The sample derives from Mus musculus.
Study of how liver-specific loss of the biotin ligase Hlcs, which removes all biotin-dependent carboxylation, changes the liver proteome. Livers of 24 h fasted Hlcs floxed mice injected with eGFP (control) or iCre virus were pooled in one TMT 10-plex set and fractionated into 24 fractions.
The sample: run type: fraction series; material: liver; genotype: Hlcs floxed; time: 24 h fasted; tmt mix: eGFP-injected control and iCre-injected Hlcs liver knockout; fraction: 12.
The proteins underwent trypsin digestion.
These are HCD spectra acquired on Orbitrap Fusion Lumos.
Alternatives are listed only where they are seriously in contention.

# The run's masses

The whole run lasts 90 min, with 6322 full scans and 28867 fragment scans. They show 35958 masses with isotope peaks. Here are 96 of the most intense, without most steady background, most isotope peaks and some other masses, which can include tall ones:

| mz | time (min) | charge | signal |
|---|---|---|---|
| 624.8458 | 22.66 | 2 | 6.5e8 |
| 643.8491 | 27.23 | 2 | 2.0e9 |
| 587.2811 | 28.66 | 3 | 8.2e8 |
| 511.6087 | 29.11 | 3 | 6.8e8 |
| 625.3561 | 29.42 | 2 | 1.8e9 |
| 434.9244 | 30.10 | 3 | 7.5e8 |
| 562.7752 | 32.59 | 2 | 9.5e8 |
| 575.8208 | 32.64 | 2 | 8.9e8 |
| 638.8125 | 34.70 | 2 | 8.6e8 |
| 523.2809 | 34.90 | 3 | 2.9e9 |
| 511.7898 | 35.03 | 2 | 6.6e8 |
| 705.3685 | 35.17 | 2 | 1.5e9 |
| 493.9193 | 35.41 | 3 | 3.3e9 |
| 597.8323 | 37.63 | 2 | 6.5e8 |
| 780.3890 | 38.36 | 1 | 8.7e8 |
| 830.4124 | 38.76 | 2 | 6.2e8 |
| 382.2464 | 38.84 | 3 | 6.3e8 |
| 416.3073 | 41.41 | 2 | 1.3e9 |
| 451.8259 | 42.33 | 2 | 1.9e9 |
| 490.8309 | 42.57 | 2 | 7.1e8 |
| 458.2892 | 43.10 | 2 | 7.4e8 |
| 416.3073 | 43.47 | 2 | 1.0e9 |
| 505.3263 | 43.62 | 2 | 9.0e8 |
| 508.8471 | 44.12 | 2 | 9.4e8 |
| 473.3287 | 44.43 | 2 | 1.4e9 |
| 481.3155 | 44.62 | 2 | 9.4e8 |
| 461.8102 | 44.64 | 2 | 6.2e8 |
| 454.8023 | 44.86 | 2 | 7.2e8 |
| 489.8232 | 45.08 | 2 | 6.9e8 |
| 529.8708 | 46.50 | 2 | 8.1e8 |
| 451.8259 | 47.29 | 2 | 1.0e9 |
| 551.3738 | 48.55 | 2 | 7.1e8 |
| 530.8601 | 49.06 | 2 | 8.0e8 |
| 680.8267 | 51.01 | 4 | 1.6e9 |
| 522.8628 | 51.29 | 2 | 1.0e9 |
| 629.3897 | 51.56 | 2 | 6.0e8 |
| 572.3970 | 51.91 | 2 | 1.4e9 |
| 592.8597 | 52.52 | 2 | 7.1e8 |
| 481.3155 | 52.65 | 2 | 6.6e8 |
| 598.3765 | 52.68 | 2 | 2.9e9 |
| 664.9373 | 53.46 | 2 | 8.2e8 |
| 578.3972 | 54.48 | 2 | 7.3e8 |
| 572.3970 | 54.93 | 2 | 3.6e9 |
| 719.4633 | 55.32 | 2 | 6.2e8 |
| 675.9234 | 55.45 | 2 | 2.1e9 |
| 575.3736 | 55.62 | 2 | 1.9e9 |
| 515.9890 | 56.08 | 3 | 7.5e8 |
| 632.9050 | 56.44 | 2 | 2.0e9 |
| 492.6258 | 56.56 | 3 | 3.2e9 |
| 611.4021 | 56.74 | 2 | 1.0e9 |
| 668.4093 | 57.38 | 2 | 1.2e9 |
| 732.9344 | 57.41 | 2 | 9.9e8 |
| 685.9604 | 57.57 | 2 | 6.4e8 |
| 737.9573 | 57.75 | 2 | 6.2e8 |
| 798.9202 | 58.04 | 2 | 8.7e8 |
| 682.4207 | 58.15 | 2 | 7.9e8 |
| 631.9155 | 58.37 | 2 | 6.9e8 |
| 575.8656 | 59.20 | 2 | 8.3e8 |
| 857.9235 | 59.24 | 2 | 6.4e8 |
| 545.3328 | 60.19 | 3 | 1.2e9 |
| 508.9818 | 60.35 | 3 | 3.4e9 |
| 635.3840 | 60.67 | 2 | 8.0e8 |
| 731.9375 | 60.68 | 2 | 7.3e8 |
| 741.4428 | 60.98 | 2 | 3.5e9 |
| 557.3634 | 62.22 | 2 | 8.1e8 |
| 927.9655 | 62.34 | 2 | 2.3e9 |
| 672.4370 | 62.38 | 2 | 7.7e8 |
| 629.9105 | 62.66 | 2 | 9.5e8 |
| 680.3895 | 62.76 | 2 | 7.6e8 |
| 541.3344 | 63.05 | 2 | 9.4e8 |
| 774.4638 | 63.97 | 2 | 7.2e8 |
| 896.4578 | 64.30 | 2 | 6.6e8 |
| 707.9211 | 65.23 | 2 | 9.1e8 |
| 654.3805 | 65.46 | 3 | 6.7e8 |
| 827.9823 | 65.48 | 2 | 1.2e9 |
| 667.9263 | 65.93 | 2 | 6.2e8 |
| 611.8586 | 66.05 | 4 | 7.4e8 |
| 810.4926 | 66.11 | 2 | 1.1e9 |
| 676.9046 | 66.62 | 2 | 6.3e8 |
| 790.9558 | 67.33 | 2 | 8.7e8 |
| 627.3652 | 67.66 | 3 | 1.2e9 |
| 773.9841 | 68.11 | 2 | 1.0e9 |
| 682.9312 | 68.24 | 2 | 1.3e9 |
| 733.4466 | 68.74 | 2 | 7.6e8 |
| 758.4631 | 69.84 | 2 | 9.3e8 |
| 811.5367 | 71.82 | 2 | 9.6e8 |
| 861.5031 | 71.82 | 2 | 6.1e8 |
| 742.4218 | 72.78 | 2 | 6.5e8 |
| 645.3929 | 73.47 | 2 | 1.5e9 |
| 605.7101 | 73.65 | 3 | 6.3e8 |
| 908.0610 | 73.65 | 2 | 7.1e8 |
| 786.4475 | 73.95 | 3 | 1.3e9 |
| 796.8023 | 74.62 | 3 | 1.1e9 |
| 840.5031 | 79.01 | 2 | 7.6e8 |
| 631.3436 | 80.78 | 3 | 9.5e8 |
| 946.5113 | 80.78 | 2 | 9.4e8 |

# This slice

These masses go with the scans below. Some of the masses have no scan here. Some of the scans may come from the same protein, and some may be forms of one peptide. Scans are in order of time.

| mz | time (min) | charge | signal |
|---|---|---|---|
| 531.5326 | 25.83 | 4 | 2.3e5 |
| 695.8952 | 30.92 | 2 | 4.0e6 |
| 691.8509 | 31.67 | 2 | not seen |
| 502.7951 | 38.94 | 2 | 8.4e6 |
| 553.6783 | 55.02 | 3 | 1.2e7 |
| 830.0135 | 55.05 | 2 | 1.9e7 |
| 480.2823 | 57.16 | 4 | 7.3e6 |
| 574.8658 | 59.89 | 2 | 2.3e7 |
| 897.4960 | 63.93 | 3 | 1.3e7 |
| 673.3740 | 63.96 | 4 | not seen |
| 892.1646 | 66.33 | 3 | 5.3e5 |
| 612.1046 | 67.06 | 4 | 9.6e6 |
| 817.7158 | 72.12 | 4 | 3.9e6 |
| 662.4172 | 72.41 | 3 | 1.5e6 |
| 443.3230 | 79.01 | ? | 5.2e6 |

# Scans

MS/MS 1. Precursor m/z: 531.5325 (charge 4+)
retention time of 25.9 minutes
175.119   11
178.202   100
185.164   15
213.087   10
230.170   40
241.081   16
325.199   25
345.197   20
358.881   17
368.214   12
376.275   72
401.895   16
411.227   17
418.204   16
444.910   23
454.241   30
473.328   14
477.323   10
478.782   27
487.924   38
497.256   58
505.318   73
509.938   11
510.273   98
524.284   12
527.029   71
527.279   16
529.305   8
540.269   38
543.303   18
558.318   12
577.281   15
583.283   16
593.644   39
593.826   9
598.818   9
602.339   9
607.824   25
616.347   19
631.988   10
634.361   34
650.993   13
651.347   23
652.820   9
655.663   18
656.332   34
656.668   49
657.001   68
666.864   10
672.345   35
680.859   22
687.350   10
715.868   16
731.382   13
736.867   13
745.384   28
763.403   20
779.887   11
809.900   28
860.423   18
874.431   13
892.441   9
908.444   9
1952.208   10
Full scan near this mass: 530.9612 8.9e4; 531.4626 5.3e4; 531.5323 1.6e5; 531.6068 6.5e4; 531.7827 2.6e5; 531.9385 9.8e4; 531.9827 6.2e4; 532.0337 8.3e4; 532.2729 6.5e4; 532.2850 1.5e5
What each peak is: 376.275 [y1+ +K(+229.16)], 505.318 [y2+ +E], 634.361 [y3+ +E], 763.403 [y4+ +E], 892.441 [y5+ +E], 593.644 [y10+++], 345.197 [b1+ +(+229.16)-N(+0.98)], 325.199 [b4+++ +K(+229.16)RD], 368.214 [b5+++ +E], 411.227 [b6+++ +E], 680.859 [b7++ +E], 454.241 [b7+++], 745.384 [b8++ +E], 497.256 [b8+++], 809.900 [b9++ +E], 540.269 [b9+++], 583.283 [b10+++ +E], 616.347 [y3-H2O+], 478.782 [b4-NH3++], 543.303 [b5-NH3++], 607.824 [b6-NH3++], 672.345 [b7-NH3++], 736.867 [b8-NH3++], 527.029 [p-H2O++++], 527.279 [p-NH3++++], 230.170 [cleaved tag]
Assignment: (+229.16)-N(+0.98)K(+229.16)RDEEEEEEK(+229.16) (confidence 99%)
Protein: Calnexin (Canx, P35564)

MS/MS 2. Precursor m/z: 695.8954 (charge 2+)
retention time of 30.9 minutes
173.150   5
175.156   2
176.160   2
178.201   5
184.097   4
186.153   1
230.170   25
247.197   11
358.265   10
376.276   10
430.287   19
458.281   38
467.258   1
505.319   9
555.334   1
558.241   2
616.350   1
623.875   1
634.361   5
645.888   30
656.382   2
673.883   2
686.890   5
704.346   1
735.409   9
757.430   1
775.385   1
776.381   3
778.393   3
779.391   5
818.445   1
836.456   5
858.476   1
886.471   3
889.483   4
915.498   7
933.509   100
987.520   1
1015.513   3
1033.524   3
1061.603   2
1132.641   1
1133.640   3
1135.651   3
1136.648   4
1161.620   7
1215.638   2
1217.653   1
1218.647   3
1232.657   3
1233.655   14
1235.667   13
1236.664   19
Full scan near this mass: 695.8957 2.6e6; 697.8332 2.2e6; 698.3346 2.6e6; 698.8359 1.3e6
What each peak is: no ion series assigned
Assignment: not identified

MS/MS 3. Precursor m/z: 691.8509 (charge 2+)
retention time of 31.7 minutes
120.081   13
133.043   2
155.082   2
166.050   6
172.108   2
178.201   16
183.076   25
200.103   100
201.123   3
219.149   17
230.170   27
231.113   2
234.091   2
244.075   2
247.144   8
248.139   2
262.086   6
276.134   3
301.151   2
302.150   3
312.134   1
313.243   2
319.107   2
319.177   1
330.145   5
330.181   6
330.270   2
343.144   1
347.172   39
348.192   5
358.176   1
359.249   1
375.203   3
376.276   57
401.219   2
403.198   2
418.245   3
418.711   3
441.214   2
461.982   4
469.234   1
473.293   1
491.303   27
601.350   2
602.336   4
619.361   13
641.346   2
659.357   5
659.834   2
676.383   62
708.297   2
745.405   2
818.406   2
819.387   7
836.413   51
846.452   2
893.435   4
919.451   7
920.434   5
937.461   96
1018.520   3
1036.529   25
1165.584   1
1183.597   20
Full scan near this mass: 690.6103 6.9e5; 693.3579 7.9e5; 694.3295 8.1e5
What each peak is: 376.276 [y1+ +K(+229.16)], 491.303 [y2+ +D], 619.361 [y3+ +Q], 676.383 [y4+ +G], 836.413 [y5+ +C(+57.02)], 418.711 [y5++], 937.461 [y6+ +T], 469.234 [y6++], 1036.529 [y7+ +V], 1183.597 [y8+ +F], 200.103 [b2+ +AQ], 347.172 [b3+ +F], 359.249 [y1-NH3+], 473.293 [y2-H2O+], 601.350 [y3-H2O+], 602.336 [y3-NH3+], 659.357 [y4-NH3+], 818.406 [y5-H2O+], 819.387 [y5-NH3+], 919.451 [y6-H2O+], 920.434 [y6-NH3+], 1018.520 [y7-H2O+], 1165.584 [y8-H2O+], 183.076 [b2-NH3+], 330.145 [b3-NH3+], 172.108 [a2+], 319.177 [a3+], 201.123 [internal VT], 219.149 [internal FV-CO], 234.091 [internal TC(+57.02)-CO], 244.075 [internal TC(+57.02)-H2O], 247.144 [internal FV], 248.139 [internal QF-CO], 262.086 [internal TC(+57.02)], 276.134 [internal QF], 319.107 [internal TC(+57.02)G], 330.181 [internal FVT-H2O], 348.192 [internal FVT], 375.203 [internal QFV], 120.081 [imm. F], 133.043 [imm. C(cam)], 230.170 [cleaved tag]
Assignment: AQFVTC(+57.02)GQDK(+229.16) (confidence 99%)
Protein: Echinoderm microtubule-associated protein-like 2 (Eml2, Q7TNG5)

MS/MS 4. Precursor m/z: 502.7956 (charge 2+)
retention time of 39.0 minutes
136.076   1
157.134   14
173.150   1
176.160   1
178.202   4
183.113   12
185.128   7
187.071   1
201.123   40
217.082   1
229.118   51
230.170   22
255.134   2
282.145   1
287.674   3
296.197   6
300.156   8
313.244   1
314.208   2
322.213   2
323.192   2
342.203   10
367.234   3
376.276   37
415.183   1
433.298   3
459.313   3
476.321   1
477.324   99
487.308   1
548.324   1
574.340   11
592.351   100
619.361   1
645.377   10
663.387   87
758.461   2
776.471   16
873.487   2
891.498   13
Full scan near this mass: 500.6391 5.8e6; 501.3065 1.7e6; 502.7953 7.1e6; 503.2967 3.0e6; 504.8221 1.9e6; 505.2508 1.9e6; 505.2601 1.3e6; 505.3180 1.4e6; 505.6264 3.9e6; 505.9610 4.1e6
What each peak is: 376.276 [y1+ +K(+229.16)], 477.324 [y2+ +T], 592.351 [y3+ +D], 663.387 [y4+ +A], 776.471 [y5+ +L], 891.498 [y6+ +D], 229.118 [b2+ +LD], 342.203 [b3+ +L], 459.313 [y2-H2O+], 574.340 [y3-H2O+], 645.377 [y4-H2O+], 323.192 [y4-H2O++], 758.461 [y5-H2O+], 873.487 [y6-H2O+], 201.123 [a2+], 314.208 [a3+], 157.134 [internal LA-CO], 185.128 [internal LA], 187.071 [internal AD], 217.082 [internal DT], 300.156 [internal DLA], 415.183 [internal DLAD], 230.170 [cleaved tag]
Assignment: LDLADTK(+229.16) (confidence 99%)
Protein: Retinol dehydrogenase 11 (Rdh11, Q9QYF1)

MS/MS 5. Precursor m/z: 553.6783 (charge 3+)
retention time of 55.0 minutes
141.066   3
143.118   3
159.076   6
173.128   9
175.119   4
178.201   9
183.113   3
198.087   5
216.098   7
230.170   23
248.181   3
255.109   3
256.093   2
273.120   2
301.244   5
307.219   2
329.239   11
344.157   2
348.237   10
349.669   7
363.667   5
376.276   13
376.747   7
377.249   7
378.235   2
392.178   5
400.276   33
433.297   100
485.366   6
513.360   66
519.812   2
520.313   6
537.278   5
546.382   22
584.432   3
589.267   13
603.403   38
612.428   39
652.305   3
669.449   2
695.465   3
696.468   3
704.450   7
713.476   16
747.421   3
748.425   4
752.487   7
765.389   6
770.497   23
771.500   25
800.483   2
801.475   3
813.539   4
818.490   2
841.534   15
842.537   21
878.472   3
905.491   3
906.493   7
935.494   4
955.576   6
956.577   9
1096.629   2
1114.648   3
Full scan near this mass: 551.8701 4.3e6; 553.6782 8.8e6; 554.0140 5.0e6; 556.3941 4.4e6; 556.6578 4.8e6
What each peak is: 376.276 [y1+ +K(+229.16)], 433.297 [y2+ +G], 546.382 [y3+ +I], 603.403 [y4+ +G], 704.450 [y5+ +T], 818.490 [y6+ +N], 329.239 [b1+ +(+229.16)-V], 400.276 [b2+ +A], 513.360 [b3+ +I], 612.428 [b4+ +V], 713.476 [b5+ +T], 770.497 [b6+ +G], 841.534 [b7+ +A], 955.576 [b8+ +N], 800.483 [y6-H2O+], 695.465 [b5-H2O+], 752.487 [b6-H2O+], 1096.629 [b10-NH3+], 301.244 [a1+], 485.366 [a3+], 584.432 [a4+], 813.539 [a7+], 141.066 [internal TG-H2O], 159.076 [internal TG], 198.087 [internal NT-H2O], 216.098 [internal NT], 255.109 [internal NTG-H2O], 273.120 [internal NTG], 344.157 [internal TGAN], 230.170 [cleaved tag]
Assignment: (+229.16)-VAIVTGANTGIGK(+229.16) (confidence 99%)
Protein: Retinol dehydrogenase 11 (Rdh11, Q9QYF1)

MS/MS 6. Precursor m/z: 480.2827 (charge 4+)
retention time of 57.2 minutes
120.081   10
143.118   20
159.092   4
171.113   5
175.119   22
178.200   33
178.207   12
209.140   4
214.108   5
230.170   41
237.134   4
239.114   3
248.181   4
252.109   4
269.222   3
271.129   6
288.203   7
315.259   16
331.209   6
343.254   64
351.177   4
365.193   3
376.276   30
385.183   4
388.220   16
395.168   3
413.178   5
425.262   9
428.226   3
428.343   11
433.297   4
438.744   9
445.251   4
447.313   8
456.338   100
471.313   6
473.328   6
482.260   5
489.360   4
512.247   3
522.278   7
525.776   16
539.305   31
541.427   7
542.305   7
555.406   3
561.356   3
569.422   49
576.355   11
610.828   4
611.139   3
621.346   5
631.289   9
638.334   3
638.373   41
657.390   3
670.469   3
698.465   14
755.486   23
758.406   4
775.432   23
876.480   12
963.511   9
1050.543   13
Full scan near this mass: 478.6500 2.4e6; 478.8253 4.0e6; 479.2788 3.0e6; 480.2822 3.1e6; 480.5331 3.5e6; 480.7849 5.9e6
What each peak is: 175.119 [y1+ +R], 288.203 [y2+ +L], 425.262 [y3+ +H], 539.305 [y4+ +N], 638.373 [y5+ +V], 775.432 [y6+ +H], 388.220 [y6++], 876.480 [y7+ +T], 438.744 [y7++], 963.511 [y8+ +S], 482.260 [y8++], 1050.543 [y9+ +S], 525.776 [y9++], 610.828 [y11++ +GI], 343.254 [b1+ +(+229.16)-L], 456.338 [b2+ +L], 569.422 [b3+ +L], 698.465 [b4+ +E], 755.486 [b5+ +G], 522.278 [y4-NH3+], 621.346 [y5-NH3+], 758.406 [y6-NH3+], 315.259 [a1+], 428.343 [a2+], 541.427 [a3+], 670.469 [a4+], 143.118 [internal GI-CO], 171.113 [internal GI], 209.140 [internal HV-CO], 237.134 [internal HV], 239.114 [internal TH], 252.109 [internal NH], 351.177 [internal HVN], 365.193 [internal NHL], 413.178 [internal SSTH], 230.170 [cleaved tag]
Assignment: (+229.16)-LLLEGISSTHVNHLR (confidence 99%)
Protein: Endophilin-B2 (Sh3glb2, Q8R3V5)

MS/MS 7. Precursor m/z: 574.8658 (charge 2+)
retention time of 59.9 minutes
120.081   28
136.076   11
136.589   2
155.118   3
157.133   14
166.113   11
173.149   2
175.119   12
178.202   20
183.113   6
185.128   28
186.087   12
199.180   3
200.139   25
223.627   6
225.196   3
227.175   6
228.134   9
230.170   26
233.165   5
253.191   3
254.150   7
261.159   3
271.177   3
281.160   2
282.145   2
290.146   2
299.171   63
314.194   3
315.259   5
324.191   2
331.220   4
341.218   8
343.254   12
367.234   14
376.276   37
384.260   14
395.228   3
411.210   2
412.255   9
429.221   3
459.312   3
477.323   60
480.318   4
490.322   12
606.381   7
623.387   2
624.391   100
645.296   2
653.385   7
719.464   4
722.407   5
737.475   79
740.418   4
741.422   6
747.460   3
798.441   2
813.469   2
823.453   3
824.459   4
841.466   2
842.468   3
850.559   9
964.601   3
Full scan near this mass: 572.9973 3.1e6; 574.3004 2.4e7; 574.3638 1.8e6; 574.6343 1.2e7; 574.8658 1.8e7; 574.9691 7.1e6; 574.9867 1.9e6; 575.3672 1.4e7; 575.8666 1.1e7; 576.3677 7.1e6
What each peak is: 376.276 [y1+ +K(+229.16)], 477.323 [y2+ +T], 624.391 [y3+ +F], 737.475 [y4+ +L], 850.559 [y5+ +I], 964.601 [y6+ +N], 185.128 [b2+ +LA], 299.171 [b3+ +N], 412.255 [b4+ +I], 459.312 [y2-H2O+], 606.381 [y3-H2O+], 719.464 [y4-H2O+], 281.160 [b3-H2O+], 282.145 [b3-NH3+], 395.228 [b4-NH3+], 157.133 [a2+], 271.177 [a3+], 384.260 [a4+], 186.087 [internal AN], 199.180 [internal IL-CO], 200.139 [internal NI-CO], 227.175 [internal IL], 228.134 [internal NI], 233.165 [internal LF-CO], 261.159 [internal LF], 341.218 [internal NIL], 120.081 [imm. F], 230.170 [cleaved tag]
Assignment: LANILFTK(+229.16) (confidence 99%)
Protein: Retinol dehydrogenase 11 (Rdh11, Q9QYF1)

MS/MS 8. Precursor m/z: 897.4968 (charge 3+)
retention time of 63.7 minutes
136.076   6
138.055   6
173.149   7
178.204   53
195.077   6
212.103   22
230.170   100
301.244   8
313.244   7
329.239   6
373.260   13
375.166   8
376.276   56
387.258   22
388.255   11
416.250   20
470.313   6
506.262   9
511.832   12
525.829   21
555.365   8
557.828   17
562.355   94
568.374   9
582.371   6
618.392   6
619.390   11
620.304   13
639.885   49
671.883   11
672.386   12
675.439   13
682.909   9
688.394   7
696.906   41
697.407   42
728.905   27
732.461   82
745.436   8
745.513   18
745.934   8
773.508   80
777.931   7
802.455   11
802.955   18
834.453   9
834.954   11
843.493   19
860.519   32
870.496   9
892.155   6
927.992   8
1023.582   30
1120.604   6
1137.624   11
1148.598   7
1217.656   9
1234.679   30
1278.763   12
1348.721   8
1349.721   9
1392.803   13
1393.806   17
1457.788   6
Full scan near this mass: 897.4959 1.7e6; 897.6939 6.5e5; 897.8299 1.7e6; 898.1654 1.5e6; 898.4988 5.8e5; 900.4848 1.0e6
What each peak is: 376.276 [y1+ +K(+229.16)], 562.355 [y2+ +W], 675.439 [y3+ +I], 732.461 [y4+ +G], 860.519 [y5+ +Q], 1023.582 [y6+ +Y], 1137.624 [y7+ +N], 1234.679 [y8+ +P], 1348.721 [y9+ +N], 416.250 [b1+ +(+229.16)-W], 773.508 [b2+ +K(+229.16)], 387.258 [b2++], 557.828 [b5++ +PPM(+15.99)], 671.883 [b7++ +ID], 728.905 [b8++ +N], 834.453 [b10++ +PN], 843.493 [y5-NH3+], 1120.604 [y7-NH3+], 1217.656 [y8-NH3+], 1278.763 [b7-CH4SO+], 1392.803 [b8-CH4SO+], 388.255 [a1+], 745.513 [a2+], 212.103 [internal NP], 375.166 [internal PNY], 136.076 [imm. Y], 230.170 [cleaved tag], 672.386 [b7++ 13C], 834.954 [b10++ 13C], 1349.721 [y9+ 13C], 1393.806 [b8-CH4SO+ 13C]
Assignment: (+229.16)-WK(+229.16)PPM(+15.99)IDNPNYQGIWK(+229.16) (confidence 95%)
Protein: Calnexin (Canx, P35564)

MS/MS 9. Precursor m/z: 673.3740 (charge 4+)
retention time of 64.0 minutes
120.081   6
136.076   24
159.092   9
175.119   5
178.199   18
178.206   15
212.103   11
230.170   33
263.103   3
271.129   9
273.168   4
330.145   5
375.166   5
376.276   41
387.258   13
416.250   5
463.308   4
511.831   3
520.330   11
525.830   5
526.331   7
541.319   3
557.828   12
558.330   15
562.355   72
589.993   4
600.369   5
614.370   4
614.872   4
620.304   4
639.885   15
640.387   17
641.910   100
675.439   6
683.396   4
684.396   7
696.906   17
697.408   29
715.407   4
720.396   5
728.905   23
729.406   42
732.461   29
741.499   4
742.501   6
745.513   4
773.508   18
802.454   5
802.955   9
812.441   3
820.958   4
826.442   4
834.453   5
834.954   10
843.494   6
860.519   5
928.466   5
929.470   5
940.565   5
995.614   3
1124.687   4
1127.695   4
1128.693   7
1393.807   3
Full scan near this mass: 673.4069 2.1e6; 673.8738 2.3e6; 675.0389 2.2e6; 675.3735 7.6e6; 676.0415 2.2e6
Same neutral mass as scan 8, at another charge and at about the same time. Shared peaks include that scan's b5++, b8++, b10++, y1+, y2+, y3+, y4+ and y5+.
What each peak is: 376.276 [y1+ +K(+229.16)], 562.355 [y2+ +W], 675.439 [y3+ +I], 732.461 [y4+ +G], 860.519 [y5+ +Q], 416.250 [b1+ +(+229.16)-W], 773.508 [b2+ +K(+229.16)], 387.258 [b2++], 557.828 [b5++ +PPM(+15.99)], 614.370 [b6++ +I], 728.905 [b8++ +DN], 834.453 [b10++ +PN], 273.168 [y2-NH3++], 843.494 [y5-NH3+], 720.396 [b8-NH3++], 745.513 [a2+], 375.166 [internal PNY], 136.076 [imm. Y], 159.092 [imm. W], 230.170 [cleaved tag], 558.330 [b5++ 13C], 614.872 [b6++ 13C], 834.954 [b10++ 13C]
Assignment: (+229.16)-WK(+229.16)PPM(+15.99)IDNPNYQGIWK(+229.16) (confidence 95%)
Protein: Calnexin (Canx, P35564)

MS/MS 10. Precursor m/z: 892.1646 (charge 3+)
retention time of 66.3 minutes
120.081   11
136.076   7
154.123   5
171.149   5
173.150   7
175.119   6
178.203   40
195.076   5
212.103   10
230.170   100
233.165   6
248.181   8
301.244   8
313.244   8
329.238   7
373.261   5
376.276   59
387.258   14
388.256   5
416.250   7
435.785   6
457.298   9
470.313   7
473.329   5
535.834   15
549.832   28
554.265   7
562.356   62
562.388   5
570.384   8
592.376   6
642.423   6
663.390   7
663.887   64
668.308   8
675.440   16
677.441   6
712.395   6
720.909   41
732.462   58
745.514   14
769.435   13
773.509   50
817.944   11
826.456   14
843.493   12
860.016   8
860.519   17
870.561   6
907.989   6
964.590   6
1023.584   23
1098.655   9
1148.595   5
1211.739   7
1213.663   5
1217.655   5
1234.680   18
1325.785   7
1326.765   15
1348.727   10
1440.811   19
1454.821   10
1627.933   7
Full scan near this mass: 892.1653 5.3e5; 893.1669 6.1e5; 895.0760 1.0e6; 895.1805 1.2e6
Compared with scan 9, the neutral mass is about 15.99 Da lighter. The peaks in common include that scan's b1+, b2+, b2++, y1+, y2+, y3+, y4+ and y5+. Shifted by that mass, divided by the ion's charge: that scan's b5++ to 549.832, b8++ to 720.909, b10++ to 826.456.
What each peak is: 376.276 [y1+ +K(+229.16)], 562.356 [y2+ +W], 675.440 [y3+ +I], 732.462 [y4+ +G], 860.519 [y5+ +Q], 1023.584 [y6+ +Y], 1234.680 [y8+ +PN], 1348.727 [y9+ +N], 416.250 [b1+ +(+229.16)-W], 773.509 [b2+ +K(+229.16)], 387.258 [b2++], 870.561 [b3+ +P], 435.785 [b3++], 1098.655 [b5+ +PM], 549.832 [b5++], 1211.739 [b6+ +I], 1326.765 [b7+ +D], 663.887 [b7++], 1440.811 [b8+ +N], 720.909 [b8++], 769.435 [b9++ +P], 826.456 [b10++ +N], 907.989 [b11++ +Y], 843.493 [y5-NH3+], 1217.655 [y8-NH3+], 712.395 [b8-NH3++], 817.944 [b10-NH3++], 388.256 [a1+], 745.514 [a2+], 212.103 [internal NP], 554.265 [internal PPMID], 668.308 [internal PPMIDN], 136.076 [imm. Y], 230.170 [cleaved tag]
Assignment: (+229.16)-WK(+229.16)PPMIDNPNYQGIWK(+229.16) (confidence 99%)
Protein: Calnexin (Canx, P35564)

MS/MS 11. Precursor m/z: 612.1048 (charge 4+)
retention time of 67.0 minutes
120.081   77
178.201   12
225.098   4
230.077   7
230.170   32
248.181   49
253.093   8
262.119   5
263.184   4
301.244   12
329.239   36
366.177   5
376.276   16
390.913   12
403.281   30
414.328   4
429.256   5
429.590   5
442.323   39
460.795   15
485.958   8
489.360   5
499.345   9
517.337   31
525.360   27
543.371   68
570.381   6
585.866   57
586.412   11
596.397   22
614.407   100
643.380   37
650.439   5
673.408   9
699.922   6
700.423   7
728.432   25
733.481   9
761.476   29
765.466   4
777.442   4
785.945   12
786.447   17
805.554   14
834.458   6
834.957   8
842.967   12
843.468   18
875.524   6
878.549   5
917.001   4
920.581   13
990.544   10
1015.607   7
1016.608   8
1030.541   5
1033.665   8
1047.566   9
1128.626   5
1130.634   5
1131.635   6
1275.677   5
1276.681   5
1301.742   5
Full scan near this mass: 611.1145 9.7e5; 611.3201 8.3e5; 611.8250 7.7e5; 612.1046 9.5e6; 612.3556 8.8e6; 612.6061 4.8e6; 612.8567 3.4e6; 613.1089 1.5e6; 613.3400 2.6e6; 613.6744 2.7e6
What each peak is: no ion series assigned
Assignment: no confident match

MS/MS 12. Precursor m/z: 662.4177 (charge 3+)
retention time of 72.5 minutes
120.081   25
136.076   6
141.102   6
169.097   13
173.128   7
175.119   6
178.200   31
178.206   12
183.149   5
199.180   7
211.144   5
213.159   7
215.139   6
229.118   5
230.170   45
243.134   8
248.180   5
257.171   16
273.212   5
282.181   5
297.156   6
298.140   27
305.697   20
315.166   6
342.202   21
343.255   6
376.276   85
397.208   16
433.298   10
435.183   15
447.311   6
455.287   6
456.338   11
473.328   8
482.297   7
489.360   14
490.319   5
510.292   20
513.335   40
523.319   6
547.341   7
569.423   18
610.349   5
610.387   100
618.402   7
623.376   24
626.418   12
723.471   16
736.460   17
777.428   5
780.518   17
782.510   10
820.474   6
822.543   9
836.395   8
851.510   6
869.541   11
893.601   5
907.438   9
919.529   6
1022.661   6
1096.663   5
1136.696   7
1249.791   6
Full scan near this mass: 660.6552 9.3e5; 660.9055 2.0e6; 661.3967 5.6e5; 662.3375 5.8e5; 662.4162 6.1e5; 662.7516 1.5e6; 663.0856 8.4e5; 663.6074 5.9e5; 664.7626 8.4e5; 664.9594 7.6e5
What each peak is: 376.276 [y1+ +K(+229.16)], 513.335 [y2+ +H], 257.171 [y2++], 610.387 [y3+ +P], 305.697 [y3++], 723.471 [y4+ +L], 822.543 [y5+ +V], 1022.661 [y7+ +SI], 1136.696 [y8+ +N], 1249.791 [y9+ +L], 211.144 [b2+ +IP], 282.181 [b3+ +A], 510.292 [b5+ +EV], 623.376 [b6+ +L], 736.460 [b7+ +I], 183.149 [a2+], 482.297 [a5+], 141.102 [internal PA-CO], 169.097 [internal PA], 213.159 [internal VL], 229.118 [internal EV], 297.156 [internal LNS-H2O], 298.140 [internal PAE], 315.166 [internal LNS], 342.202 [internal EVL], 397.208 [internal PAEV], 455.287 [internal EVLI], 230.170 [cleaved tag]
Assignment: IPAEVLILNSIVLPHK(+229.16) (confidence 99%)
Protein: Mannose-1-phosphate guanylyltransferase regulatory subunit alpha (Gmppa, Q922H4)

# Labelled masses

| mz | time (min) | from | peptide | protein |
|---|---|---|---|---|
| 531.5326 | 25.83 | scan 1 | (+229.16)-N(+0.98)K(+229.16)RDEEEEEEK(+229.16) | Canx |
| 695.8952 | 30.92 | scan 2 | not assigned | - |
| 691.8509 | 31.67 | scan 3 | AQFVTC(+57.02)GQDK(+229.16) | Eml2 |
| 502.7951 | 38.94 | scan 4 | LDLADTK(+229.16) | Rdh11 |
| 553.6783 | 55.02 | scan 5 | (+229.16)-VAIVTGANTGIGK(+229.16) | Rdh11 |
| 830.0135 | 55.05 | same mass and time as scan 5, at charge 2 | (+229.16)-VAIVTGANTGIGK(+229.16) | Rdh11 |
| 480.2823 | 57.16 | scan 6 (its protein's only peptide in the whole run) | (+229.16)-LLLEGISSTHVNHLR | Sh3glb2 (rests on one peptide) |
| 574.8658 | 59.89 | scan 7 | LANILFTK(+229.16) | Rdh11 |
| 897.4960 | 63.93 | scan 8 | (+229.16)-WK(+229.16)PPM(+15.99)IDNPNYQGIWK(+229.16) | Canx |
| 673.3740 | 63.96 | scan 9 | (+229.16)-WK(+229.16)PPM(+15.99)IDNPNYQGIWK(+229.16) | Canx |
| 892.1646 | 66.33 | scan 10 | (+229.16)-WK(+229.16)PPMIDNPNYQGIWK(+229.16) | Canx |
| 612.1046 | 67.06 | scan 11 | not assigned | - |
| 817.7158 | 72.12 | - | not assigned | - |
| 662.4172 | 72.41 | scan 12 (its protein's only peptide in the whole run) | IPAEVLILNSIVLPHK(+229.16) | Gmppa (rests on one peptide) |
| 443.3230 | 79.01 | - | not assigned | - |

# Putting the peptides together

- Scans 1, 8, 9 and 10: 2 peptides of Calnexin (Canx, P35564). These scans cover residues 384-399 and 536-546 of its 591 residues.
- Scans 4, 5 and 7: 3 peptides of Retinol dehydrogenase 11 (Rdh11, Q9QYF1). These scans cover residues 40-52, 96-102 and 204-211 of its 316 residues.